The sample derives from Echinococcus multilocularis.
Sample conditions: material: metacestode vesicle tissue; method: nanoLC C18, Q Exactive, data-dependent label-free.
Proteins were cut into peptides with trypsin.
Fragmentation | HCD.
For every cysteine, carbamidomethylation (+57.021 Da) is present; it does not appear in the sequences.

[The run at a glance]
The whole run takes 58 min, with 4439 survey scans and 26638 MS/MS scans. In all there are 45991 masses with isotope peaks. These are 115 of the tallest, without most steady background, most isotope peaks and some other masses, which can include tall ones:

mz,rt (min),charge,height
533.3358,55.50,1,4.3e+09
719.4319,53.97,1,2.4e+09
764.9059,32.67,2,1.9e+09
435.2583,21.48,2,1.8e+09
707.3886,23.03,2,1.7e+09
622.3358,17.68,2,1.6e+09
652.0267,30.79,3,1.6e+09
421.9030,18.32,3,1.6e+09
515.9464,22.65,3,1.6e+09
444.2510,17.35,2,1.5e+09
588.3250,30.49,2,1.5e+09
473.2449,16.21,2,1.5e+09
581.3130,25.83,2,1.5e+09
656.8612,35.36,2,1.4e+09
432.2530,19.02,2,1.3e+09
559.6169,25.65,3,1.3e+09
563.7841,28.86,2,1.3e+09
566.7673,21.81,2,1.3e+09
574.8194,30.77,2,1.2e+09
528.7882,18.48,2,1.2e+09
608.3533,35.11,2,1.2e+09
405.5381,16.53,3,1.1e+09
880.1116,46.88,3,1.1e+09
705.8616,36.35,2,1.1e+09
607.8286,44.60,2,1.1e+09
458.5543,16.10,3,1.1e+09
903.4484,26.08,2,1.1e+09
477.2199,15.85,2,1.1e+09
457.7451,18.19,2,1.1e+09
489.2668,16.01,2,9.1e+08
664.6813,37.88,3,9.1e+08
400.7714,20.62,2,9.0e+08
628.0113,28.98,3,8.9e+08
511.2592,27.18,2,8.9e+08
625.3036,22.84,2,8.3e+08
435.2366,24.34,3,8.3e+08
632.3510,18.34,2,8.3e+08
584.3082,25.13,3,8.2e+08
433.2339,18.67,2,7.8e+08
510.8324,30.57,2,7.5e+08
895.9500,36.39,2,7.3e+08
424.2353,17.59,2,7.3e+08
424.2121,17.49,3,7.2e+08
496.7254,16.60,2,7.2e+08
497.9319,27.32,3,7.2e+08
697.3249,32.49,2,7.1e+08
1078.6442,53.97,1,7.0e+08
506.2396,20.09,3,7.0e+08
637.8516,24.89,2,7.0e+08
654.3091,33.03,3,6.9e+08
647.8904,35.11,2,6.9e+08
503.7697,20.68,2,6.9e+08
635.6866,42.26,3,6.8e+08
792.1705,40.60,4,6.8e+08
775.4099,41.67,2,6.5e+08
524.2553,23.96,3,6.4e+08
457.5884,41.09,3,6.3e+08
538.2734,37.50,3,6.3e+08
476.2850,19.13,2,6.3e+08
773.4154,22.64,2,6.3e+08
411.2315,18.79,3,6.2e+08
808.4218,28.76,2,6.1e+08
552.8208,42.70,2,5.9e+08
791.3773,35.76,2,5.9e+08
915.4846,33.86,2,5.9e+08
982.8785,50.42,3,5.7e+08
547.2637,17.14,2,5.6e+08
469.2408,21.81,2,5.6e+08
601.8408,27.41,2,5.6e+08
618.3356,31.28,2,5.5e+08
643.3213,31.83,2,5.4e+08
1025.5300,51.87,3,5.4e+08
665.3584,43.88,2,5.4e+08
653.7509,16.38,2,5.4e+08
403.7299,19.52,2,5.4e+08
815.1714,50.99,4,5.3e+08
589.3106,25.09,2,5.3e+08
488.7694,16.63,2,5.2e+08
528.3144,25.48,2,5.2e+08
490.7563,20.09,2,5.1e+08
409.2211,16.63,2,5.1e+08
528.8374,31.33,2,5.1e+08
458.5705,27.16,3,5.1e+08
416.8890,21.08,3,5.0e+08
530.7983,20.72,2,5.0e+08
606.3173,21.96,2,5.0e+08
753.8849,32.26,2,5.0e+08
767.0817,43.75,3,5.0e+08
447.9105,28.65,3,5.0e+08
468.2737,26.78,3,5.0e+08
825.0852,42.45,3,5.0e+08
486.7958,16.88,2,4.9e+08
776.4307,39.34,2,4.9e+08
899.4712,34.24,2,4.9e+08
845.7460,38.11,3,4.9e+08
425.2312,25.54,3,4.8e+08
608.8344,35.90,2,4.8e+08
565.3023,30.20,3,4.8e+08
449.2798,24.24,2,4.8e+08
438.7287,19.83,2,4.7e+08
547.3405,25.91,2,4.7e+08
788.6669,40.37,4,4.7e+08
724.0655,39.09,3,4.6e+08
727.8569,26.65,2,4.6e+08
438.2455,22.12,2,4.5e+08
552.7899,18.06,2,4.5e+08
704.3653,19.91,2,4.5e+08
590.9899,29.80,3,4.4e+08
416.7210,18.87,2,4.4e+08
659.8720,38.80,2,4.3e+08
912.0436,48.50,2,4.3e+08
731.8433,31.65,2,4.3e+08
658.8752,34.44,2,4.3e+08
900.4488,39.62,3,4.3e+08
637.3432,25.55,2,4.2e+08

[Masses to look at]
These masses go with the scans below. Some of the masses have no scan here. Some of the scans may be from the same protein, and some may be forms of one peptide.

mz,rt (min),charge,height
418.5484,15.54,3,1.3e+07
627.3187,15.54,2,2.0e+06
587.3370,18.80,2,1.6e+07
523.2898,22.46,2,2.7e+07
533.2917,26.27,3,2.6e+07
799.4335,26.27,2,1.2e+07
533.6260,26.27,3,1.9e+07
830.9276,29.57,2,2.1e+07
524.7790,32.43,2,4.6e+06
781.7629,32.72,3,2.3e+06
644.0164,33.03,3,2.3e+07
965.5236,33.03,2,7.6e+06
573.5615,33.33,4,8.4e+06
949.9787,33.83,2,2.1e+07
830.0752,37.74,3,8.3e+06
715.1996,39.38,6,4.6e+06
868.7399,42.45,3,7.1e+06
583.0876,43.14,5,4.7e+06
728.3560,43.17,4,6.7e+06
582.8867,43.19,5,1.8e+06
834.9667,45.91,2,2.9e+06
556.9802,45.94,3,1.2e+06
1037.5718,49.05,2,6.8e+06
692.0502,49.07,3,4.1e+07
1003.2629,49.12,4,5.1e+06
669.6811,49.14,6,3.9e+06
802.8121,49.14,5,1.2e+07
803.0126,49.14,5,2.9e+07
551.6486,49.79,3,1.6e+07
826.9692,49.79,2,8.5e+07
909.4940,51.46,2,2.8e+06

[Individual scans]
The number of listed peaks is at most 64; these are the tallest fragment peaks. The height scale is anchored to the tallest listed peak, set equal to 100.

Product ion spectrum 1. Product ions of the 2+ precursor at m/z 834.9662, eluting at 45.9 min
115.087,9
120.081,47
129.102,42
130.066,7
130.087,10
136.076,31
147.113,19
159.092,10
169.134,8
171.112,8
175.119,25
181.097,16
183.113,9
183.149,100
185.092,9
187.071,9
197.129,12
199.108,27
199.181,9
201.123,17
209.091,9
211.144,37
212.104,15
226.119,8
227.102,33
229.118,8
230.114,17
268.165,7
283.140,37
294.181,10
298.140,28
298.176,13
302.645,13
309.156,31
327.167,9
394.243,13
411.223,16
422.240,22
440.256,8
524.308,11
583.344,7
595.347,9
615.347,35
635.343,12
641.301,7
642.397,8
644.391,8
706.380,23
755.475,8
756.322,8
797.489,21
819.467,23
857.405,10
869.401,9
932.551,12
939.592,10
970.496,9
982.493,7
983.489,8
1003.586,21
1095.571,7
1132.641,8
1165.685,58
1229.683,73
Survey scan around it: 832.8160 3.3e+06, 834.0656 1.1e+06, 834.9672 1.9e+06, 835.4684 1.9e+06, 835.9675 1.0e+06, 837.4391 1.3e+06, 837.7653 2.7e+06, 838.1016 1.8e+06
Peptide call: GATPIPEALLAM(ox)DLLK, high
Protein: Cat eye syndrome critical region protein 5 (EmuJ_000771600, A0A068YD55)
Peak labels:
mz,ion
1229.683,y11
1165.685,y11-CH4SO
129.102,y1-H2O
615.347,y11(2+)
309.156,b4-H2O
298.140,internal-PEA
706.380,y6
819.467,y7
422.240,b5-H2O
1003.586,y9
147.113,y1
230.114,b3
411.223,internal-IPEA
212.104,b3-H2O
932.551,y8
635.343,y5
524.308,internal-PEALL
939.592,y9-CH4SO
130.087,y1-NH3
595.347,internal-PEALLA
327.167,b4
440.256,b5
583.344,y11-CH4SO(2+)

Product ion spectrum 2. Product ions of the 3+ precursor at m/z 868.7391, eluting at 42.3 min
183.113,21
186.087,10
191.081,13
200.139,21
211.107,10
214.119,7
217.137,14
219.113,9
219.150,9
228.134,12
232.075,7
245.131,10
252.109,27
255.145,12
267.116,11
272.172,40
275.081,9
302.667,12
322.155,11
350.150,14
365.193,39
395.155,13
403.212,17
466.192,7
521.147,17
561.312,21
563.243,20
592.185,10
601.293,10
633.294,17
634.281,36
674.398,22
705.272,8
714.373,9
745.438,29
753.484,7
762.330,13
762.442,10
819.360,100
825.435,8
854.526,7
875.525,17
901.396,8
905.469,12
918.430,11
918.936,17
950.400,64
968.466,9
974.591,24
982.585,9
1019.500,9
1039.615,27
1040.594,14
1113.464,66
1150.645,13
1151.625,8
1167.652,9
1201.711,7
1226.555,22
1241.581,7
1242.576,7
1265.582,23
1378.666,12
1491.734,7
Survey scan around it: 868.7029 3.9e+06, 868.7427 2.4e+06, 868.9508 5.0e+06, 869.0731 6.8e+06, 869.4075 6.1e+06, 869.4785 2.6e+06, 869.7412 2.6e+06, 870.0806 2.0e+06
Peptide call: NHLPVLACNMDLLYMGQACMPR, high
Protein: Cat eye syndrome critical region protein 5 (EmuJ_000771600, A0A068YD55)
Peak labels:
mz,ion
819.360,y7
1113.464,y9
950.400,y8
272.172,y2
365.193,b3
634.281,y5
745.438,b7
252.109,b2
1265.582,b11
674.398,b6
1226.555,y10
561.312,b5
563.243,y4
521.147,internal-CNMD
633.294,b11(2+)
403.212,y3
762.330,y6
905.469,b8
255.145,y2-NH3
1378.666,b12
186.087,internal-GQ
275.081,internal-CN
1019.500,b9
1491.734,b13
232.075,internal-AC

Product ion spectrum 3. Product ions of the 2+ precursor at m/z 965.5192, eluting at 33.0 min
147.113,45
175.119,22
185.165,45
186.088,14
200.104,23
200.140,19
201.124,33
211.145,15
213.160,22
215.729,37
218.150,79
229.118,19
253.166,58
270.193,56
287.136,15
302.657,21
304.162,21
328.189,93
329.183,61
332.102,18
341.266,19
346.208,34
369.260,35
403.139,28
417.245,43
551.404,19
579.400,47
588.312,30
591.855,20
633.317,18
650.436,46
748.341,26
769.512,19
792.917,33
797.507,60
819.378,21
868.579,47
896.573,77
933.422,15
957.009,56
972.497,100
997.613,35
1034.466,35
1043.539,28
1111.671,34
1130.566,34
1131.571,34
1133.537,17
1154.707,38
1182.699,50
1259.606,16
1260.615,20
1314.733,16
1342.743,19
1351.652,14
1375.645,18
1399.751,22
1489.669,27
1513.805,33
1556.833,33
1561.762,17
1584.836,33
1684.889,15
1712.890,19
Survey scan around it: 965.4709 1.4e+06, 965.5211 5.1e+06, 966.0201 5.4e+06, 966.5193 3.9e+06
Peptide call: LRVPIAFVTNACGNAQAK, high
Protein: Cat eye syndrome critical region protein 5 (EmuJ_000771600, A0A068YD55)
Peak labels:
mz,ion
218.150,y2
896.573,b8
329.183,y3-NH3
797.507,b7
253.166,b2-NH3
270.193,b2
957.009,precursor-NH3(2+)
1182.699,b11
579.400,b5
868.579,a8
650.436,b6
147.113,y1
417.245,y4
1154.707,a11
369.260,b3
997.613,b9
1034.466,y10
1111.671,b10
346.208,y3
1584.836,b15
1513.805,b14
201.124,y2-NH3
1556.833,a15
792.917,b15(2+)
588.312,y6
403.139,internal-NACG
748.341,y7
200.104,internal-AQ
1399.751,b13
819.378,y8
591.855,b11(2+)
1712.890,b16
551.404,a5
1342.743,b12
341.266,a3
769.512,a7
200.140,y2-H2O
332.102,internal-CGN
1561.762,y15
1133.537,y11
1314.733,a12
933.422,y9
287.136,internal-TNA
1684.889,a16
211.145,internal-PI
186.088,internal-NA
1351.652,y13
Apparently also in the isolation window: IVDLNDESAPELTVEER [z=2] - y1 175.119, b2 213.160, y2 304.162, b3 328.189, y5 633.317, y8 972.497, y9 1043.539, y10 1130.566, y11 1259.606

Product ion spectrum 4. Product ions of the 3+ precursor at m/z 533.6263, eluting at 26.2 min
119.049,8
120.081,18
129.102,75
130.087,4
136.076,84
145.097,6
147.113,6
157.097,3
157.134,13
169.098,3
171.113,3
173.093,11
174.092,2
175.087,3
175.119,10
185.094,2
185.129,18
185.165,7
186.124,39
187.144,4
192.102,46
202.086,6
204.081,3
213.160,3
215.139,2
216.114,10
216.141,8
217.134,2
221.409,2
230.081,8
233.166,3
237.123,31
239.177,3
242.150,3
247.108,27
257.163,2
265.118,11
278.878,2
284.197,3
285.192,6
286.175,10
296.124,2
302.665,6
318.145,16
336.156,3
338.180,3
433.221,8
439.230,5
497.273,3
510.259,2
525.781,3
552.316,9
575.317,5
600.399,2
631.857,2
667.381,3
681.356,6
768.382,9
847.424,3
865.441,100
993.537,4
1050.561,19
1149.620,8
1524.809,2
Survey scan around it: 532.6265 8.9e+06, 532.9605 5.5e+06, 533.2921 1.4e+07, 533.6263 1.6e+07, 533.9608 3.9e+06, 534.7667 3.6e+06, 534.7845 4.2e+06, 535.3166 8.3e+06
Peptide call: YTALVGKPSEITYR as its M+1 isotope, high
Protein: Cat eye syndrome critical region protein 5 (EmuJ_000771600, A0A068YD55)
Peak labels:
mz,ion
865.441,y7
136.076,immonium Y
129.102,internal-VG-CO
186.124,internal-GK
237.123,a2
247.108,b2-H2O
1050.561,y9
185.129,internal-AL
318.145,b3-H2O
157.134,internal-AL-CO
265.118,b2
173.093,internal-TA
286.175,internal-TAL
175.119,y1
552.316,y4
768.382,y6
433.221,y7(2+)
1149.620,y10
185.165,internal-LV-CO
285.192,internal-VGK
145.097,internal-TA-CO
681.356,y5
439.230,y3
575.317,y10(2+)
187.144,internal-IT-CO
993.537,y8
847.424,y7-H2O
213.160,internal-LV
284.197,internal-ALV
336.156,b3
667.381,y12(2+)
157.097,internal-VG
525.781,y9(2+)
338.180,y2
497.273,y8(2+)
215.139,internal-IT
185.094,internal-PS
631.857,y11(2+)

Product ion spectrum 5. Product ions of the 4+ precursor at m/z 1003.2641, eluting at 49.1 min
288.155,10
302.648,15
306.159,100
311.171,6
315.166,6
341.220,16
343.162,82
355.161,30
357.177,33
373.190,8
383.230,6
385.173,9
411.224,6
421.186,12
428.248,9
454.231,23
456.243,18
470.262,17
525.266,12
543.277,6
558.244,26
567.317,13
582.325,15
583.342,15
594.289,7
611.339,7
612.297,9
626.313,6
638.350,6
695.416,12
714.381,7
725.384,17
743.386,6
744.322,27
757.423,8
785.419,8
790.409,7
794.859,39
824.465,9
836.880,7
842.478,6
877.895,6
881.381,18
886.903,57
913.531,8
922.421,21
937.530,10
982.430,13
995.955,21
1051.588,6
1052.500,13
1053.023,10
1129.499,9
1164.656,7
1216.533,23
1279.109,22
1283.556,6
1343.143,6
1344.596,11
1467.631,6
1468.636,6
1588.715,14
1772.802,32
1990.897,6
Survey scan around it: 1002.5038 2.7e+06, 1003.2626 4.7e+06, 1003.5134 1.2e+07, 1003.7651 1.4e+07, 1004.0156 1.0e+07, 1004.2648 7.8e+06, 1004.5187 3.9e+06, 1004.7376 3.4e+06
Peptide call: VDQLSSILNIELKPEQVIFAPSPFQSFTHWHDMR, high
Protein: Cat eye syndrome critical region protein 5 (EmuJ_000771600, A0A068YD55)
Peak labels:
mz,ion
306.159,y2
343.162,b3
886.903,y14(2+)
794.859,y12(2+)
357.177,internal-DQL
1772.802,y14
355.161,internal-PEQ
744.322,y5
558.244,y4
1216.533,y9
454.231,internal-PEQV
1279.109,y21(2+)
995.955,y16(2+)
922.421,y15(2+)
881.381,y6
456.243,b4
470.262,internal-LNIE
725.384,b7-H2O
341.220,internal-ILN
1588.715,y12
1052.500,y17(2+)
982.430,y7
567.317,internal-PEQVI
421.186,y3
525.266,b5-H2O
1344.596,y10
288.155,internal-LSS
428.248,a4
1129.499,y8
612.297,b6-H2O
373.190,internal-PFQ
714.381,internal-PEQVIF
743.386,b7
315.166,a3
543.277,b5
877.895,y14-H2O(2+)
1990.897,y16
1343.143,y22(2+)

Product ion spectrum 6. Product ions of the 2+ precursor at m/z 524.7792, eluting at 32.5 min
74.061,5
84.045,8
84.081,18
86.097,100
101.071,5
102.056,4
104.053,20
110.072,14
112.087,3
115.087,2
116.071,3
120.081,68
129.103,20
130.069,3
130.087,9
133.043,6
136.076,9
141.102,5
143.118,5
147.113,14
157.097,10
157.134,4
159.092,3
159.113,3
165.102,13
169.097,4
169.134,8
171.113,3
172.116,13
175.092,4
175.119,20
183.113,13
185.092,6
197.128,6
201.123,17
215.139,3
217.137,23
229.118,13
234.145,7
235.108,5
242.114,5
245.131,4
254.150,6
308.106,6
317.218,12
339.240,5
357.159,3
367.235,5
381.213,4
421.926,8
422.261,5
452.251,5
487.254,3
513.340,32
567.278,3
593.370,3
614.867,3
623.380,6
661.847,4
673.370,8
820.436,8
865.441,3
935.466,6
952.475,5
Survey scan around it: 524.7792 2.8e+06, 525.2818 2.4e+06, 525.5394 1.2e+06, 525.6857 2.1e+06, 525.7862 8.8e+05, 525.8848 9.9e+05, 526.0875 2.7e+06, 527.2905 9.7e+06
Peptide call: LDFCPVGLK, high
Protein: Cat eye syndrome critical region protein 5 (EmuJ_000771600, A0A068YD55)
Peak labels:
mz,ion
86.097,immonium L/I
120.081,immonium F
513.340,y5
129.103,y1-H2O
84.081,immonium K-NH3
201.123,a2
147.113,y1
229.118,b2
317.218,y3
157.097,internal-VG
130.087,y1-NH3
673.370,y6
820.436,y7
169.134,internal-PV-CO
935.466,y8
197.128,internal-PV
133.043,immonium C(cam)
308.106,internal-FC
254.150,internal-PVG
143.118,internal-GL-CO
367.235,internal-PVGL
357.159,internal-CPV
171.113,internal-GL

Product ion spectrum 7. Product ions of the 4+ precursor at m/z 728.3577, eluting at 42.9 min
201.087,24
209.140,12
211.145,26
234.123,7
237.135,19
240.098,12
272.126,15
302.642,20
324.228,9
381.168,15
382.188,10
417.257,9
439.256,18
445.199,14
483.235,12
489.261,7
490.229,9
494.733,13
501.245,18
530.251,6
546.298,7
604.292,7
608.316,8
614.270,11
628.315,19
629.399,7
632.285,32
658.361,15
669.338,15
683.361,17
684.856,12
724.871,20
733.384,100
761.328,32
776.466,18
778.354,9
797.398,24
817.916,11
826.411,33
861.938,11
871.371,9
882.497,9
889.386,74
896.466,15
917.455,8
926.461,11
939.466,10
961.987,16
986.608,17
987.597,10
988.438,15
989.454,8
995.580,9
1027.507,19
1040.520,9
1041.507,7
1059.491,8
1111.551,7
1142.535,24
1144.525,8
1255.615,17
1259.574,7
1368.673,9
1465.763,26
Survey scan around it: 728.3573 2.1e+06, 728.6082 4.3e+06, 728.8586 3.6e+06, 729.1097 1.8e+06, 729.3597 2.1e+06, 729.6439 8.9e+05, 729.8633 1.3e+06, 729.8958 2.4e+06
Peptide call: HVYTMEQVAEAWPLLDMVNHENRK, high
Protein: Cat eye syndrome critical region protein 5 (EmuJ_000771600, A0A068YD55)
Peak labels:
mz,ion
733.384,y12(2+)
889.386,b7
826.411,y13(2+)
761.328,b6
632.285,b5
211.145,internal-PL
1465.763,y12
201.087,internal-AE
797.398,y6
1142.535,y9
724.871,y12-NH3(2+)
1027.507,y8
628.315,y10(2+)
237.135,b2
439.256,internal-PLLD
501.245,b4
1255.615,y10
683.361,y5
961.987,y16(2+)
896.466,y7
272.126,internal-AEA
381.168,b6(2+)
445.199,b7(2+)
494.733,b8(2+)
483.235,b4-H2O
684.856,y11(2+)
209.140,a2
817.916,y13-NH3(2+)
926.461,y15(2+)
614.270,b5-H2O
861.938,y14(2+)
382.188,b3-H2O
417.257,y3
871.371,b7-H2O
324.228,internal-PLL
917.455,y15-H2O(2+)
1059.491,b9
1259.574,b11
489.261,y12(3+)
546.298,y4
604.292,a5
530.251,b9(2+)

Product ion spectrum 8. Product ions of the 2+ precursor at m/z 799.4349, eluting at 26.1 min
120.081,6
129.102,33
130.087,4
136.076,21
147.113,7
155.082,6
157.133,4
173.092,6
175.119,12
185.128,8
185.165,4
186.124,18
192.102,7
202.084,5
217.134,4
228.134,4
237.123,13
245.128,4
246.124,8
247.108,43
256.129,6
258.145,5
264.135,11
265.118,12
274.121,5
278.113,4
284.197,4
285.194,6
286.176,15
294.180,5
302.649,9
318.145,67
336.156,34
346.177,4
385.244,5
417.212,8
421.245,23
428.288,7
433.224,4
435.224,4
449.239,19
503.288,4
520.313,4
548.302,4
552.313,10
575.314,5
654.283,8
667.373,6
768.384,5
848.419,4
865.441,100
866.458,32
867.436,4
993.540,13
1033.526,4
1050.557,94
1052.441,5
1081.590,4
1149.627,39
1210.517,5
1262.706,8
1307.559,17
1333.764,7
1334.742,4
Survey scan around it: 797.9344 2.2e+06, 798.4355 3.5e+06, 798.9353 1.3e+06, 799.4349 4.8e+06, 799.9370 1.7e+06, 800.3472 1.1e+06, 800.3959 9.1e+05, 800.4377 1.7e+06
Peptide call: YTALVGKPSEITYR, high
Protein: Cat eye syndrome critical region protein 5 (EmuJ_000771600, A0A068YD55)
Peak labels:
mz,ion
865.441,y7
1050.557,y9
318.145,b3-H2O
247.108,b2-H2O
1149.627,y10
336.156,b3
421.245,a4
136.076,immonium Y
449.239,b4
186.124,internal-GK
286.176,internal-TAL
993.540,y8
237.123,a2
265.118,b2
175.119,y1
552.313,y4
185.128,internal-AL
1262.706,y11
285.194,internal-VGK
173.092,internal-TA
667.373,y12(2+)
155.082,internal-TA-H2O
385.244,internal-TALV
575.314,y10(2+)
768.384,y6
848.419,y7-NH3
157.133,internal-AL-CO
520.313,a5
548.302,b5
1033.526,y9-NH3
284.197,internal-ALV
433.224,y7(2+)

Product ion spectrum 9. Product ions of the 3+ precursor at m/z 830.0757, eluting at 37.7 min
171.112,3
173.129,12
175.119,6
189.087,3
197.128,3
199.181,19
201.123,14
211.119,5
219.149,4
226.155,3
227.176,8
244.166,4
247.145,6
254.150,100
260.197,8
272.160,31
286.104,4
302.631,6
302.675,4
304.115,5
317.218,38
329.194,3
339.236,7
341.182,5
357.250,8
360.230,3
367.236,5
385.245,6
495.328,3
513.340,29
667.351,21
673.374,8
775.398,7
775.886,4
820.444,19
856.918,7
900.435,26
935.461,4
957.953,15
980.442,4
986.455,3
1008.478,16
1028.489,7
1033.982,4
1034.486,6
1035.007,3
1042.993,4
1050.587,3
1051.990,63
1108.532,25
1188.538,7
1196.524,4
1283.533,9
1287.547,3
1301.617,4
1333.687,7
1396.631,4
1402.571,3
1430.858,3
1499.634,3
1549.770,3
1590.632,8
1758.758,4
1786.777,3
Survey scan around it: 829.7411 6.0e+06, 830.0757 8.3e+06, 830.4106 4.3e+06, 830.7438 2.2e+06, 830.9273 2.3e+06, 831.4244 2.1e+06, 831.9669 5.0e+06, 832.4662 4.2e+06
Peptide call: ASIISTDSYTDERLDFCPVGLK as its M+1 isotope, high
Protein: Cat eye syndrome critical region protein 5 (EmuJ_000771600, A0A068YD55)
Peak labels:
mz,ion
254.150,b3-H2O
1051.990,y18(2+)
317.218,y3
272.160,b3
513.340,y5
900.435,y15(2+)
1108.532,y19(2+)
667.351,y11(2+)
199.181,internal-II-CO
820.444,y7
1008.478,y17(2+)
957.953,y16(2+)
201.123,internal-SI
173.129,internal-SI-CO
227.176,internal-II
673.374,y6
357.250,a4
260.197,y2
1333.687,y11
856.918,y14(2+)
385.245,b4
367.236,b4-H2O
304.115,internal-STD
244.166,a3
1042.993,y18-H2O(2+)
935.461,y8
286.104,internal-STD-H2O
1549.770,y13
171.112,internal-GL
197.128,internal-PV
189.087,internal-ST

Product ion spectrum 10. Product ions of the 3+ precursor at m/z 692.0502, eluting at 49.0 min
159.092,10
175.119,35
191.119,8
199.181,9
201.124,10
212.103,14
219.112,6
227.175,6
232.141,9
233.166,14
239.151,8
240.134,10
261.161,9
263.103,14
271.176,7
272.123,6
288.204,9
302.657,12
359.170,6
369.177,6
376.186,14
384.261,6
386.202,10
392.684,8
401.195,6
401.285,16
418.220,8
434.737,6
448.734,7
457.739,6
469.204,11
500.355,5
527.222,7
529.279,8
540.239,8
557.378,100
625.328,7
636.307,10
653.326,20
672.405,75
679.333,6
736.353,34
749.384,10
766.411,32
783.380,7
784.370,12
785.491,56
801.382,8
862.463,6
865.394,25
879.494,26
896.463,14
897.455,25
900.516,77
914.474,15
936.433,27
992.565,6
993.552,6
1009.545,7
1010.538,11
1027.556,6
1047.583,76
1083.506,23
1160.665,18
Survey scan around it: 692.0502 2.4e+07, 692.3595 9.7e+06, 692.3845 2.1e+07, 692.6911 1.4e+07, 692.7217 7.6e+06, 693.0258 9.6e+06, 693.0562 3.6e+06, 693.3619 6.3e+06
Peptide call: QKEPNFGLLFDIDGVLLR, high
Protein: Cat eye syndrome critical region protein 5 (EmuJ_000771600, A0A068YD55)
Peak labels:
mz,ion
557.378,y5
900.516,y8
1047.583,y9
672.405,y6
785.491,y7
175.119,y1
897.455,b8-NH3
1160.665,y10
401.285,y3
914.474,b8
896.463,b8-H2O
263.103,internal-FD
376.186,internal-LFD
233.166,internal-LF-CO
212.103,internal-PN
784.370,b7-NH3
1010.538,b9-NH3
240.134,b2-NH3
386.202,b3
288.204,y2
261.161,internal-LF
199.181,internal-LL-CO
392.684,b7-NH3(2+)
801.382,b7
529.279,internal-PNFGL
239.151,b2-H2O
783.380,b7-H2O
271.176,y2-NH3
448.734,b8-H2O(2+)
1009.545,b9-H2O
401.195,b7(2+)
1027.556,b9
384.261,y3-NH3
369.177,b3-NH3
457.739,b8(2+)
227.175,internal-LL
272.123,internal-DGV
359.170,internal-PNF
500.355,y4
Apparently also in the isolation window: IPQNEAIIIFAEGNFWGR [z=3] - y2 232.141, y3 418.220, b6 653.326, y5 679.333, y6 736.353, b7 766.411, y7 865.394, b8 879.494, y8 936.433, y9 1083.506

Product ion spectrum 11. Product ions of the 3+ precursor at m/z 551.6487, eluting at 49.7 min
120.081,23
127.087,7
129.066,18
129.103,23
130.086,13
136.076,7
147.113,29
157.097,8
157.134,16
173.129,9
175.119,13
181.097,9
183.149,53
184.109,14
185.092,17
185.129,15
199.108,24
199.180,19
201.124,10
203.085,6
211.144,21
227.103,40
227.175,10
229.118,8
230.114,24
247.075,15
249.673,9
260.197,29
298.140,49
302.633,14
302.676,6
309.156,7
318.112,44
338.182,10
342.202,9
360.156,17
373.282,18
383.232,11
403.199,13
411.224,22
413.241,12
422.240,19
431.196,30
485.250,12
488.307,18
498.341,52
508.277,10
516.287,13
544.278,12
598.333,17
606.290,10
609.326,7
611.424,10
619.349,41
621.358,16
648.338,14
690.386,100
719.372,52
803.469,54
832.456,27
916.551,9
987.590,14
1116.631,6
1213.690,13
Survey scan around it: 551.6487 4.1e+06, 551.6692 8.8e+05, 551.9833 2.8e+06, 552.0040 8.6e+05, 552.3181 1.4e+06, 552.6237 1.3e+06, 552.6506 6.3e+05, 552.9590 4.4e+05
Relative to scan 1, the neutral mass is about 15.99 Da lighter. Shared peaks include that scan's b3 and y1. Shifted by that mass: that scan's y5 to 619.349, y6 to 690.386, y7 to 803.469, y8 to 916.551, y9 to 987.590.
Peptide call: GATPIPEALLAMDLLK, high
Protein: Cat eye syndrome critical region protein 5 (EmuJ_000771600, A0A068YD55)
Peak labels:
mz,ion
690.386,y6
803.469,y7
183.149,internal-PI-CO
719.372,b8-H2O
298.140,internal-PEA
318.112,internal-AMD
619.349,y5
227.103,internal-PE
431.196,internal-LAMD
147.113,y1
260.197,y2
832.456,b9-H2O
230.114,b3
199.108,internal-TP
129.103,y1-H2O
411.224,internal-IPEA
211.144,internal-PI
199.180,internal-LL-CO
422.240,b5-H2O
373.282,y3
488.307,y4
129.066,b2
621.358,internal-PIPEAL
157.134,internal-AL-CO
247.075,internal-MD
185.129,internal-AL
987.590,y9
648.338,b7-H2O
130.086,y1-NH3
1213.690,y11
383.232,internal-ATPI
227.175,internal-LL
201.124,internal-DL-CO
508.277,internal-PIPEA
916.551,y8
342.202,internal-DLL
181.097,internal-TP-H2O
229.118,internal-DL
309.156,b4-H2O
1116.631,y10
203.085,internal-AM

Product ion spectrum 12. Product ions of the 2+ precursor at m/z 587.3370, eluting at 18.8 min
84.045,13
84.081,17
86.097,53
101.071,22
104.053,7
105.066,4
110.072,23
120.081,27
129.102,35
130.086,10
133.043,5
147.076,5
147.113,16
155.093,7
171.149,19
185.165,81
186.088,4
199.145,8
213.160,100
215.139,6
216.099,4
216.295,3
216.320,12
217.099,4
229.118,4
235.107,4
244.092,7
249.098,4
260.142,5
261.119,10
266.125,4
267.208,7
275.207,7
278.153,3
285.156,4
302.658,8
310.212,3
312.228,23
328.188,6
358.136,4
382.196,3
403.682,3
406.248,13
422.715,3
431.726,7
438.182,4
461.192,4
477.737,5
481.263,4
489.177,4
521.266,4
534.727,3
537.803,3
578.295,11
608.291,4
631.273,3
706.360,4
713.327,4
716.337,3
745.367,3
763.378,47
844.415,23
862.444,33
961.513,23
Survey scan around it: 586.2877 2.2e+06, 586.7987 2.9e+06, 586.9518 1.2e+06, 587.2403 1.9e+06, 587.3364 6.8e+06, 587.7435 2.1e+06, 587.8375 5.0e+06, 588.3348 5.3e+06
Peptide call: VLVVGQGDMKK, high
Protein: Cat eye syndrome critical region protein 5 (EmuJ_000771600, A0A068YD55)
Peak labels:
mz,ion
213.160,b2
185.165,a2
86.097,immonium L/I
763.378,y7
129.102,y1-H2O
862.444,y8
312.228,b3
961.513,y9
101.071,immonium Q
171.149,internal-VV-CO
84.081,immonium K-NH3
147.113,y1
84.045,immonium Q-NH3
406.248,y3
578.295,y5
130.086,y1-NH3
199.145,internal-VV
275.207,y2
104.053,immonium M
431.726,y8(2+)
260.142,internal-MK
358.136,internal-GQGD
706.360,y6
186.088,internal-GQ
481.263,y9(2+)
285.156,internal-VGQ
537.803,y10(2+)
745.367,y7-H2O
382.196,y7(2+)

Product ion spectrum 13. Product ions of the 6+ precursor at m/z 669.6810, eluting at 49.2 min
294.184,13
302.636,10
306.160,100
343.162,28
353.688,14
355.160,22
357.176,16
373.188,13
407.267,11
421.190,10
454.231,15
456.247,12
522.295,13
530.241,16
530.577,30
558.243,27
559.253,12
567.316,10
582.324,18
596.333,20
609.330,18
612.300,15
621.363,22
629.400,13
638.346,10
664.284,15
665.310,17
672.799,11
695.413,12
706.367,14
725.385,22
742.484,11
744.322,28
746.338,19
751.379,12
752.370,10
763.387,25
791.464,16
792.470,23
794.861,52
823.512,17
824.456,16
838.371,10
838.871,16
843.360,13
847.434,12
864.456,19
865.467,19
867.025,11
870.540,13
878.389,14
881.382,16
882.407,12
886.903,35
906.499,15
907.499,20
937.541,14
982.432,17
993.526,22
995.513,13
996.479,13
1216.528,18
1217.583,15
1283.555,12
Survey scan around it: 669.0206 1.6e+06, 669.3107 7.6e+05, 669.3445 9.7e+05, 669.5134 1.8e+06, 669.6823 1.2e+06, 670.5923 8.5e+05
Peptide call: VDQLSSILNIELKPEQVIFAPSPFQSFTHWHDMR as its M+3 isotope, fairly high
Protein: Cat eye syndrome critical region protein 5 (EmuJ_000771600, A0A068YD55)
Peak labels:
mz,ion
306.160,y2
794.861,y12(2+)
886.903,y14(2+)
530.577,y12(3+) 13C
744.322,y5
343.162,b3
558.243,y4
725.385,b7-H2O
355.160,internal-PEQ
746.338,y11(2+)
1216.528,y9
982.432,y7
530.241,y12(3+)
357.176,internal-DQL
881.382,y6
838.871,y13(2+) 13C
664.284,y10-NH3(2+)
454.231,internal-PEQV
612.300,b6-H2O
878.389,y14-NH3(2+)
373.188,internal-PFQ
456.247,b4
559.253,y13(3+)
672.799,y10(2+)
838.371,y13(2+)
567.316,internal-PEQVI
421.190,y3

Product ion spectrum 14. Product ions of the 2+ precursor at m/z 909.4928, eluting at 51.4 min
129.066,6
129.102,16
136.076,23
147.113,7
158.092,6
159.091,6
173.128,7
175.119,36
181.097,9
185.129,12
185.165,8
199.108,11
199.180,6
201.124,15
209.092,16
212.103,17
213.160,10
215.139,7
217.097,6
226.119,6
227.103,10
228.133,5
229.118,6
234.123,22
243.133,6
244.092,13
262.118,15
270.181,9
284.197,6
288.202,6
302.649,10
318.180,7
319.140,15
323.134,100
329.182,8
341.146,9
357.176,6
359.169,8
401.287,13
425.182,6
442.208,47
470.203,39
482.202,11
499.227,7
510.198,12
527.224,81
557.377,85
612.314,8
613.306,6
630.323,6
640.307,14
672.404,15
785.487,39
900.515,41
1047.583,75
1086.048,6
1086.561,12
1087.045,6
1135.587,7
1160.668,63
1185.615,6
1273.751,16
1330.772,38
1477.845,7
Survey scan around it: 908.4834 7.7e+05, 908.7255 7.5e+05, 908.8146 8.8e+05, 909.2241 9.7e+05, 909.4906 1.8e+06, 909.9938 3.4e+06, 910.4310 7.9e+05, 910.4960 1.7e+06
Against scan 10, this peptide measures about 256.16 Da lighter. Shared peaks include that scan's y2, y3, y5, y6, y7, y8, y9 and y10.
Peptide call: EPNFGLLFDIDGVLLR, high
Protein: Cat eye syndrome critical region protein 5 (EmuJ_000771600, A0A068YD55)
Peak labels:
mz,ion
323.134,b3-H2O
557.377,y5
527.224,b5-H2O
1047.583,y9
1160.668,y10
900.515,y8
470.203,b4-H2O
785.487,y7
1330.772,y12
175.119,y1
234.123,internal-NF-CO
212.103,internal-PN
1273.751,y11
209.092,b2-H2O
319.140,internal-NFG
672.404,y6
201.124,internal-DI-CO
262.118,internal-NF
640.307,b6-H2O
401.287,y3
199.108,a2
213.160,internal-VL
227.103,b2
270.181,internal-GVL
341.146,b3
185.165,internal-VL-CO
359.169,internal-PNF
1477.845,y13
318.180,internal-FGL
288.202,y2
229.118,internal-DI
158.092,y1-NH3
284.197,internal-GLL

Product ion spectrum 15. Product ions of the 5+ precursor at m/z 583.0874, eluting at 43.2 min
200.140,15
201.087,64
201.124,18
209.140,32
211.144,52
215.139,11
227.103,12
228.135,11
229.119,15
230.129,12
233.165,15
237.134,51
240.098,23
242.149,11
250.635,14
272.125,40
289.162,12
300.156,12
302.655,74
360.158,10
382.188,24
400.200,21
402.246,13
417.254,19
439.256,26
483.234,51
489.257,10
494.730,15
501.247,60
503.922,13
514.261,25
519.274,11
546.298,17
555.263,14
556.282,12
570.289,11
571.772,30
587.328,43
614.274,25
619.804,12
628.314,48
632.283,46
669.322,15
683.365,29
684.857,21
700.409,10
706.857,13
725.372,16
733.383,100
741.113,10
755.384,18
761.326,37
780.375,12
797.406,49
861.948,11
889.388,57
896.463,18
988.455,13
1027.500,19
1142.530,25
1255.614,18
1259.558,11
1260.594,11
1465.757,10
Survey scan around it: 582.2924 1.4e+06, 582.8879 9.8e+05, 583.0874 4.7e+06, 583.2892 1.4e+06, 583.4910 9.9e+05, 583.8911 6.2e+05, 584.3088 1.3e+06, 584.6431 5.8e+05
Peptide call: HVYTMEQVAEAWPLLDMVNHENRK as its M+1 isotope, high
Protein: Cat eye syndrome critical region protein 5 (EmuJ_000771600, A0A068YD55)
Peak labels:
mz,ion
733.383,y12(2+)
201.087,internal-AE
501.247,b4
889.388,b7
211.144,internal-PL
483.234,b4-H2O
237.134,b2
797.406,y6
628.314,y10(2+)
632.283,b5
272.125,internal-AEA
761.326,b6
209.140,a2
571.772,y9(2+)
683.365,y5
439.256,internal-PLLD
514.261,y8(2+)
614.274,b5-H2O
1142.530,y9
382.188,b3-H2O
684.857,y11(2+)
400.200,b3
1027.500,y8
417.254,y3
201.124,internal-LD-CO
896.463,y7
1255.614,y10
546.298,y4
494.730,b8(2+)
200.140,internal-QV-CO
229.119,internal-LD
988.455,b8
780.375,y6-NH3
300.156,internal-VAE
619.804,y10-NH3(2+)
1259.558,b11
861.948,y14(2+)
228.135,internal-QV
489.257,y12(3+)
1465.757,y12
360.158,internal-LDM

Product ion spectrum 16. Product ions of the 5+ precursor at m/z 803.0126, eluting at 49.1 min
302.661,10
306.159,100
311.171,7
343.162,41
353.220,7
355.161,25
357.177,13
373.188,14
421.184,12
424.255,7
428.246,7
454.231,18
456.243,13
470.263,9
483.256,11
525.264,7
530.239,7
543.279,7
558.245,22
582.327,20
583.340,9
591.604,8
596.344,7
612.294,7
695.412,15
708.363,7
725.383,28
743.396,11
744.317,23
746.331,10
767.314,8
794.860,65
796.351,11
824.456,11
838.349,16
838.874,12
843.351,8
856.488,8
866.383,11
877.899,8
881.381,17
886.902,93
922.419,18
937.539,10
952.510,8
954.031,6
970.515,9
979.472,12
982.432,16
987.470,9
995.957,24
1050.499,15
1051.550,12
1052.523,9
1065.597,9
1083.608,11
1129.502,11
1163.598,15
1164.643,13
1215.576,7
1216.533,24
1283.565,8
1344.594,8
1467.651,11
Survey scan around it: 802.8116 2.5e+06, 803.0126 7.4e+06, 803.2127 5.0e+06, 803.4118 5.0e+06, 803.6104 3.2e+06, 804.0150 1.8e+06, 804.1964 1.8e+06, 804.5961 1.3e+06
Peptide call: VDQLSSILNIELKPEQVIFAPSPFQSFTHWHDMR as its M+1 isotope, high
Protein: Cat eye syndrome critical region protein 5 (EmuJ_000771600, A0A068YD55)
Peak labels:
mz,ion
306.159,y2
886.902,y14(2+)
794.860,y12(2+)
343.162,b3
725.383,b7-H2O
355.161,internal-PEQ
995.957,y16(2+)
1216.533,y9
744.317,y5
558.245,y4
922.419,y15(2+)
454.231,internal-PEQV
881.381,y6
982.432,y7
373.188,internal-PFQ
456.243,b4
357.177,internal-DQL
421.184,y3
483.256,internal-KPEQ
743.396,b7
1129.502,y8
1083.608,b10
746.331,y11(2+)
470.263,internal-LNIE
1065.597,b10-H2O
970.515,b9
952.510,b9-H2O
877.899,y14-H2O(2+)
1344.594,y10
591.604,y14(3+)
856.488,b8
530.239,y12(3+)
525.264,b5-H2O
612.294,b6-H2O
543.279,b5
954.031,b17(2+)

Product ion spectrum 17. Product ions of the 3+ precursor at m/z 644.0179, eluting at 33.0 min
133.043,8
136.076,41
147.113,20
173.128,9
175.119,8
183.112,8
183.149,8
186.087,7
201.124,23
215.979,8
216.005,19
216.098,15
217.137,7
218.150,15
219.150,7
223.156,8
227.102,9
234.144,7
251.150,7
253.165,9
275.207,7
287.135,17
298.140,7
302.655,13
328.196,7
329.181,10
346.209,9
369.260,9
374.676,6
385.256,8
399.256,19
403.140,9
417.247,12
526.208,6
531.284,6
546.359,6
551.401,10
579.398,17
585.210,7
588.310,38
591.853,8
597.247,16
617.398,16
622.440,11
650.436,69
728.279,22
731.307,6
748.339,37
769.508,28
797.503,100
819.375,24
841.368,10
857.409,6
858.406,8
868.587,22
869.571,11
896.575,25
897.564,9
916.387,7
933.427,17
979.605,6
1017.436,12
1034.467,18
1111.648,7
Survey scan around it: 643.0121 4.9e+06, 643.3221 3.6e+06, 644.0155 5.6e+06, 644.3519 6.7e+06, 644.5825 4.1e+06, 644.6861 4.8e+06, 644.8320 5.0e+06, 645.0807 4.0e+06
Same neutral mass as scan 3, in a different charge state and at about the same time. The peaks in common include that scan's y2, y3, y4, y6, y7, y8, y9 and y10.
Peptide call: LRVPIAFVTNACGNAQAK, high
Protein: Cat eye syndrome critical region protein 5 (EmuJ_000771600, A0A068YD55)
Peak labels:
mz,ion
797.503,b7
650.436,b6
588.310,y6
748.339,y7
769.508,a7
896.575,b8
819.375,y8
201.124,y2-NH3
147.113,y1
399.256,b7(2+)
1034.467,y10
579.398,b5
933.427,y9
287.135,internal-TNA
216.098,internal-TN
218.150,y2
1017.436,y10-NH3
417.247,y4
622.440,a6
551.401,a5
329.181,y3-NH3
369.260,b3
403.140,internal-NACG
253.165,b2-NH3
346.209,y3
591.853,b11(2+)
133.043,immonium C(cam)
328.196,y3-H2O
916.387,y9-NH3
186.087,internal-NA
531.284,y5
731.307,y7-NH3
979.605,b9-H2O
374.676,y7(2+)
Apparently also in the isolation window: HIDCAMIYGNEKEVGAGIAASLKK [z=4] - b2 251.150, y2 275.207, b4 526.208, y5 546.359, b5 597.247, y6 617.398, b7 841.368

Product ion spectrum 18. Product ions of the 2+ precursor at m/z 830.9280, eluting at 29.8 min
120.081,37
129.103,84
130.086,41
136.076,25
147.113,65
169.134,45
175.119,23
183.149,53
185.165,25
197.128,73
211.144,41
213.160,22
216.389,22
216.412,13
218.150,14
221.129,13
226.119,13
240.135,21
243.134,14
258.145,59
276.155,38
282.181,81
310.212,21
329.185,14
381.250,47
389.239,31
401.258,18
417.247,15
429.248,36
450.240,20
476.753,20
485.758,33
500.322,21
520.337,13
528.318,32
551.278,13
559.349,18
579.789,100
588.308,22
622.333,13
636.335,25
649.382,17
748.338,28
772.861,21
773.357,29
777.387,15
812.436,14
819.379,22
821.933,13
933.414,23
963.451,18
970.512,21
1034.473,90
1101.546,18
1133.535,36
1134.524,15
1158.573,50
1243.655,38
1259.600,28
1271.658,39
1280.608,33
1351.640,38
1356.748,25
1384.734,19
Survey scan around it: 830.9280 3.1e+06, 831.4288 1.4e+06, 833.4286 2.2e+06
Compared with scan 3, this peptide measures about 269.18 Da lighter. Recurring here: scan 3's y4, y6, y7, y8, y9, y10, y11 and y13. Shifted by that mass: scan 3's b5 to 310.212 (b3 here), b6 to 381.250 (b4 here), b7 to 528.318 (b5 here).
Peptide call: VPIAFVTNACGNAQAK, high
Protein: Cat eye syndrome critical region protein 5 (EmuJ_000771600, A0A068YD55)
Peak labels:
mz,ion
1034.473,y10
129.103,y1-H2O
282.181,internal-PIA
197.128,b2
147.113,y1
381.250,b4
169.134,a2
130.086,y1-NH3
1351.640,y13
120.081,immonium F
429.248,internal-PIAF
1133.535,y11
1280.608,y12
528.318,b5
748.338,y7
933.414,y9
588.308,y6
819.379,y8
500.322,a5
310.212,b3
417.247,y4
329.185,y3-NH3
218.150,y2

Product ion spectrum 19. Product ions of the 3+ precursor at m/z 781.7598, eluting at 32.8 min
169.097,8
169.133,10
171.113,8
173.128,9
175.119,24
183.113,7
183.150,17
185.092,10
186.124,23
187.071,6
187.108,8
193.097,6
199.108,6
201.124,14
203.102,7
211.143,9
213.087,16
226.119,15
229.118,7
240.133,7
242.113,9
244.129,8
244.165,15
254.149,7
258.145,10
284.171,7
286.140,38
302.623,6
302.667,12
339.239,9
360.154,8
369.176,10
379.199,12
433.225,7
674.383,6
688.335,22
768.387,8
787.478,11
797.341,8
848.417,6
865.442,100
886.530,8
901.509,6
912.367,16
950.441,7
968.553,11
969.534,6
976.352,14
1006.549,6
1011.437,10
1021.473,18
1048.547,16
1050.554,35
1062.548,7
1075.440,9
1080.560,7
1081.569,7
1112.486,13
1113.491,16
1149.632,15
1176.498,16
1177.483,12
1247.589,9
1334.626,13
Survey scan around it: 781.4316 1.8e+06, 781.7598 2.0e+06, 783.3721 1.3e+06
Peptide call: VSGYPLKYTALVGKPSEITYR as its M+1 isotope, fairly high
Protein: Cat eye syndrome critical region protein 5 (EmuJ_000771600, A0A068YD55)
Peak labels:
mz,ion
865.442,y7
1050.554,y9
175.119,y1
226.119,b3-H2O
1149.632,y10
968.553,y17(2+)
339.239,internal-PLK
768.387,y6
187.108,b2
169.097,b2-H2O
244.129,b3
1081.569,b10 13C
1080.560,b10
433.225,y7(2+)
848.417,y7-NH3

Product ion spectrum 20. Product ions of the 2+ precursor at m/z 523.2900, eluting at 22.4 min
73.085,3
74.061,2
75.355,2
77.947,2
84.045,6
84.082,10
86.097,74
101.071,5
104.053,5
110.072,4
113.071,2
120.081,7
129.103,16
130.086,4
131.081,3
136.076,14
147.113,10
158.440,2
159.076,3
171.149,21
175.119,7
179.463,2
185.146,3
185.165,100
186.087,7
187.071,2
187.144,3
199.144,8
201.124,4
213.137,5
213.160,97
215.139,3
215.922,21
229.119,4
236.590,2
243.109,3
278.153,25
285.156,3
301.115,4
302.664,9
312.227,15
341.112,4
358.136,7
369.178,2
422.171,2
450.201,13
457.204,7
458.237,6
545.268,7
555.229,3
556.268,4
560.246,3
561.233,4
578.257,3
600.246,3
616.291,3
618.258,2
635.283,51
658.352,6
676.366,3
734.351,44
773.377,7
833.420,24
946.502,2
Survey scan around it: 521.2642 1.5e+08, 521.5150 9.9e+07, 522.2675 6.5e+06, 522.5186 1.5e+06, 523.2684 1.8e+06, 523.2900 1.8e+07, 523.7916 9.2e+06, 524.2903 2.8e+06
Relative to scan 12, this peptide measures about 128.09 Da lighter. Recurring here: that scan's b2, b3 and y1. Moved by the same mass: that scan's y3 to 278.153 (y2 here), y5 to 450.201 (y4 here), y6 to 578.257 (y5 here), y7 to 635.283 (y6 here), y8 to 734.351 (y7 here).
Peptide call: VLVVGQGDMK, high
Protein: Cat eye syndrome critical region protein 5 (EmuJ_000771600, A0A068YD55)
Peak labels:
mz,ion
185.165,a2
213.160,b2
86.097,immonium L/I
635.283,y6
734.351,y7
278.153,y2
833.420,y8
171.149,internal-VV-CO
129.103,y1-H2O
312.227,b3
450.201,y4
147.113,y1
84.082,immonium K-NH3
199.144,internal-VV
358.136,internal-GQGD
186.087,internal-GQ
84.045,immonium Q-NH3
104.053,immonium M
101.071,immonium Q
130.086,y1-NH3
561.233,y5-NH3
301.115,internal-QGD
243.109,internal-GQG
578.257,y5
560.246,y5-H2O
285.156,internal-VGQ
946.502,y9
618.258,y6-NH3

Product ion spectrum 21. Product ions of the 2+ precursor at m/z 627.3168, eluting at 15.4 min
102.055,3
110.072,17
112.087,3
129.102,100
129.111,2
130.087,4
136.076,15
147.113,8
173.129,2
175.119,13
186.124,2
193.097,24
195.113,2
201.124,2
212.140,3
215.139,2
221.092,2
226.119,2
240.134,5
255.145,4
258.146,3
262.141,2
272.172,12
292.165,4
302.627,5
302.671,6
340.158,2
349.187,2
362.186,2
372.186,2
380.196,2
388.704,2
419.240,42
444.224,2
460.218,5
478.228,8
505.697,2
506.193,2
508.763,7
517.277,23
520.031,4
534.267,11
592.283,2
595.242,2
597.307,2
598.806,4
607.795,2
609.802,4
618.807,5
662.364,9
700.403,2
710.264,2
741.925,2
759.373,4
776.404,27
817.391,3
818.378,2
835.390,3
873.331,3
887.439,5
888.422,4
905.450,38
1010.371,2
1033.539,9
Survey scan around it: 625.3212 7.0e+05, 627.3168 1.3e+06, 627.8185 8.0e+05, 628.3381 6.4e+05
Peptide call: GYKENKDFPR, high
Protein: Cat eye syndrome critical region protein 5 (EmuJ_000771600, A0A068YD55)
Peak labels:
mz,ion
419.240,y3
905.450,y7
776.404,y6
193.097,a2
517.277,y8(2+)
136.076,immonium Y
175.119,y1
272.172,y2
534.267,y4
1033.539,y8
662.364,y5
478.228,b4
508.763,y8-NH3(2+)
240.134,internal-KE-H2O
618.807,precursor-NH3(2+)
460.218,b4-H2O
887.439,y7-H2O
888.422,y7-NH3
255.145,y2-NH3
759.373,y6-NH3
598.806,y9(2+)
292.165,internal-YK
112.087,immonium R-NH3
835.390,b7
258.146,internal-KE
817.391,b7-H2O
102.055,immonium E
380.196,y6-NH3(2+)
444.224,y7-H2O(2+)
221.092,b2
349.187,b3
388.704,y6(2+)
372.186,internal-KEN

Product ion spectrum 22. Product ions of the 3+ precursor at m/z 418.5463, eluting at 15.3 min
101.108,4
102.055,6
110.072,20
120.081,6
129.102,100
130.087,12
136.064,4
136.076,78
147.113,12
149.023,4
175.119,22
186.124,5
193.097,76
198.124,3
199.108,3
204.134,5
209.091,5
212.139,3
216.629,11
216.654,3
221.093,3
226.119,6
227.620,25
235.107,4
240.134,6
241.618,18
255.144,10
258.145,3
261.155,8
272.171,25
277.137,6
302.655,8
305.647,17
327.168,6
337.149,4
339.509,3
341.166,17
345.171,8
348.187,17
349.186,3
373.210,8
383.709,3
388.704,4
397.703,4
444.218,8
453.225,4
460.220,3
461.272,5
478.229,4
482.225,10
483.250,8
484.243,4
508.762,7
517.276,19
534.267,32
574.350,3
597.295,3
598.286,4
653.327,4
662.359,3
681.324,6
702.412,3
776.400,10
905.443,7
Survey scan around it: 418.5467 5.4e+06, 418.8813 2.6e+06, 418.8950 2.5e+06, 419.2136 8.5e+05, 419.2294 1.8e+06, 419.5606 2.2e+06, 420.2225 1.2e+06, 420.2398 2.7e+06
Same neutral mass as scan 21, at another charge and at about the same time. Shared peaks include that scan's y1, y2, y4, y5, y6, y6(2+), y7 and y8(2+).
Peptide call: GYKENKDFPR, high
Protein: Cat eye syndrome critical region protein 5 (EmuJ_000771600, A0A068YD55)
Peak labels:
mz,ion
136.076,immonium Y
193.097,a2
534.267,y4
272.171,y2
175.119,y1
517.276,y8(2+)
255.144,y2-NH3
776.400,y6
444.218,y7-H2O(2+)
508.762,y8-NH3(2+)
905.443,y7
120.081,immonium F
240.134,internal-KE-H2O
102.055,immonium E
388.704,y6(2+)
101.108,immonium K
478.229,b4
453.225,y7(2+)
662.359,y5
460.220,b4-H2O
258.145,internal-KE
349.186,b3
221.093,b2
Apparently also in the isolation window: RMGHAGAIISGGK [z=3] - y1 147.113, y2 204.134, y3 261.155, b3 345.171, y4 348.187, y5 461.272, b4 482.225, b7 681.324, y8 702.412

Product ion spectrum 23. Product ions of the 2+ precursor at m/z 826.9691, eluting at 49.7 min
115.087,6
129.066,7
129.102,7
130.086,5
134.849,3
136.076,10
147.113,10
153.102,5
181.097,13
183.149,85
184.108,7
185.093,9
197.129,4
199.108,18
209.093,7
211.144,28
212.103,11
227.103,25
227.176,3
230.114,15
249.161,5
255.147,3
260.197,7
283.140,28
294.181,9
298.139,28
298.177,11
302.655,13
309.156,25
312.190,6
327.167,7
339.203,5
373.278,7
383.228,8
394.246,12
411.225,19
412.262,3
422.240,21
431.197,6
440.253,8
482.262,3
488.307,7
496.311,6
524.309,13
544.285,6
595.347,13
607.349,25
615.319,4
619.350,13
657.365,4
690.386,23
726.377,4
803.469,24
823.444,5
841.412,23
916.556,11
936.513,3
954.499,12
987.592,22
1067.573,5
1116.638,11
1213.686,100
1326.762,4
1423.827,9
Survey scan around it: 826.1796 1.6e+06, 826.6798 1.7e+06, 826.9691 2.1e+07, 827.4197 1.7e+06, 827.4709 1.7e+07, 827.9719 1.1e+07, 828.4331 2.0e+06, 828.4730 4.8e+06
The same neutral mass as scan 11, at another charge and at about the same time. The peaks in common include that scan's y4, y5, y6, y7, y8, y9, y10 and y11.
Peptide call: GATPIPEALLAMDLLK, high
Protein: Cat eye syndrome critical region protein 5 (EmuJ_000771600, A0A068YD55)
Peak labels:
mz,ion
1213.686,y11
183.149,internal-PI-CO
211.144,internal-PI
298.139,internal-PEA
227.103,internal-PE
607.349,y11(2+)
309.156,b4-H2O
803.469,y7
690.386,y6
987.592,y9
422.240,b5-H2O
411.225,internal-IPEA
199.108,internal-TP
230.114,b3
524.309,internal-PEALL
181.097,internal-TP-H2O
619.350,y5
595.347,internal-PEALLA
916.556,y8
212.103,b3-H2O
1116.638,y10
147.113,y1
294.181,internal-TPI-H2O
1423.827,y13
440.253,b5
383.228,internal-ATPI
488.307,y4
327.167,b4
373.278,y3
260.197,y2
129.102,y1-H2O
129.066,b2
209.093,internal-PE-H2O
312.190,internal-TPI
431.197,internal-LAMD
130.086,y1-NH3
1326.762,y12
227.176,internal-LL

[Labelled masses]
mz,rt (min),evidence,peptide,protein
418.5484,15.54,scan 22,GYKENKDFPR,Cat eye syndrome critical region protein 5 (A0A068YD55)
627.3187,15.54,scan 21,GYKENKDFPR,Cat eye syndrome critical region protein 5 (A0A068YD55)
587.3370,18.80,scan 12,VLVVGQGDMKK,Cat eye syndrome critical region protein 5 (A0A068YD55)
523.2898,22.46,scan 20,VLVVGQGDMK,Cat eye syndrome critical region protein 5 (A0A068YD55)
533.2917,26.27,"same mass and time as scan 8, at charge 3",YTALVGKPSEITYR,Cat eye syndrome critical region protein 5 (A0A068YD55)
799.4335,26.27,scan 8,YTALVGKPSEITYR,Cat eye syndrome critical region protein 5 (A0A068YD55)
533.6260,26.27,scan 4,YTALVGKPSEITYR as its M+1 isotope,Cat eye syndrome critical region protein 5 (A0A068YD55)
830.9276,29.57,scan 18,VPIAFVTNACGNAQAK,Cat eye syndrome critical region protein 5 (A0A068YD55)
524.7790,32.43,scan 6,LDFCPVGLK,Cat eye syndrome critical region protein 5 (A0A068YD55)
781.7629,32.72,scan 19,VSGYPLKYTALVGKPSEITYR as its M+1 isotope,Cat eye syndrome critical region protein 5 (A0A068YD55)
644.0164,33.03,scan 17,LRVPIAFVTNACGNAQAK,Cat eye syndrome critical region protein 5 (A0A068YD55)
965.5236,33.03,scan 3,LRVPIAFVTNACGNAQAK,Cat eye syndrome critical region protein 5 (A0A068YD55)
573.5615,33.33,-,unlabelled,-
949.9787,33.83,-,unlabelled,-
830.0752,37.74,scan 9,ASIISTDSYTDERLDFCPVGLK as its M+1 isotope,Cat eye syndrome critical region protein 5 (A0A068YD55)
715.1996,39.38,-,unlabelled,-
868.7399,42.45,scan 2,NHLPVLACNMDLLYMGQACMPR,Cat eye syndrome critical region protein 5 (A0A068YD55)
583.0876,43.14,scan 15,HVYTMEQVAEAWPLLDMVNHENRK as its M+1 isotope,Cat eye syndrome critical region protein 5 (A0A068YD55)
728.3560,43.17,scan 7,HVYTMEQVAEAWPLLDMVNHENRK,Cat eye syndrome critical region protein 5 (A0A068YD55)
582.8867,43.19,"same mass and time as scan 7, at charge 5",HVYTMEQVAEAWPLLDMVNHENRK,Cat eye syndrome critical region protein 5 (A0A068YD55)
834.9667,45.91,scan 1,GATPIPEALLAM(ox)DLLK,Cat eye syndrome critical region protein 5 (A0A068YD55)
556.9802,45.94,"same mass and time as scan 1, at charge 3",GATPIPEALLAM(ox)DLLK,Cat eye syndrome critical region protein 5 (A0A068YD55)
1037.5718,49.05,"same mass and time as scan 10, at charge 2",QKEPNFGLLFDIDGVLLR,Cat eye syndrome critical region protein 5 (A0A068YD55)
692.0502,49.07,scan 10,QKEPNFGLLFDIDGVLLR,Cat eye syndrome critical region protein 5 (A0A068YD55)
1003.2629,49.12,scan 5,VDQLSSILNIELKPEQVIFAPSPFQSFTHWHDMR,Cat eye syndrome critical region protein 5 (A0A068YD55)
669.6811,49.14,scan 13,VDQLSSILNIELKPEQVIFAPSPFQSFTHWHDMR as its M+3 isotope,Cat eye syndrome critical region protein 5 (A0A068YD55)
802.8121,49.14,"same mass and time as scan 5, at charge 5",VDQLSSILNIELKPEQVIFAPSPFQSFTHWHDMR,Cat eye syndrome critical region protein 5 (A0A068YD55)
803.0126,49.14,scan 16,VDQLSSILNIELKPEQVIFAPSPFQSFTHWHDMR as its M+1 isotope,Cat eye syndrome critical region protein 5 (A0A068YD55)
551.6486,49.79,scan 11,GATPIPEALLAMDLLK,Cat eye syndrome critical region protein 5 (A0A068YD55)
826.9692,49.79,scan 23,GATPIPEALLAMDLLK,Cat eye syndrome critical region protein 5 (A0A068YD55)
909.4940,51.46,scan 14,EPNFGLLFDIDGVLLR,Cat eye syndrome critical region protein 5 (A0A068YD55)

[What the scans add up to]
- Scans 1, 2, 3, 4, 5, 6, 7, 8, 9, 10, 11, 12, 13, 14, 15, 16, 17, 18, 19, 20, 21, 22 and 23: 15 peptides of Cat eye syndrome critical region protein 5 (EmuJ_000771600, A0A068YD55). These scans cover residues 22-77, 83-145, 154-177, 182-191, 231-252 and 269-289 of its 441 residues.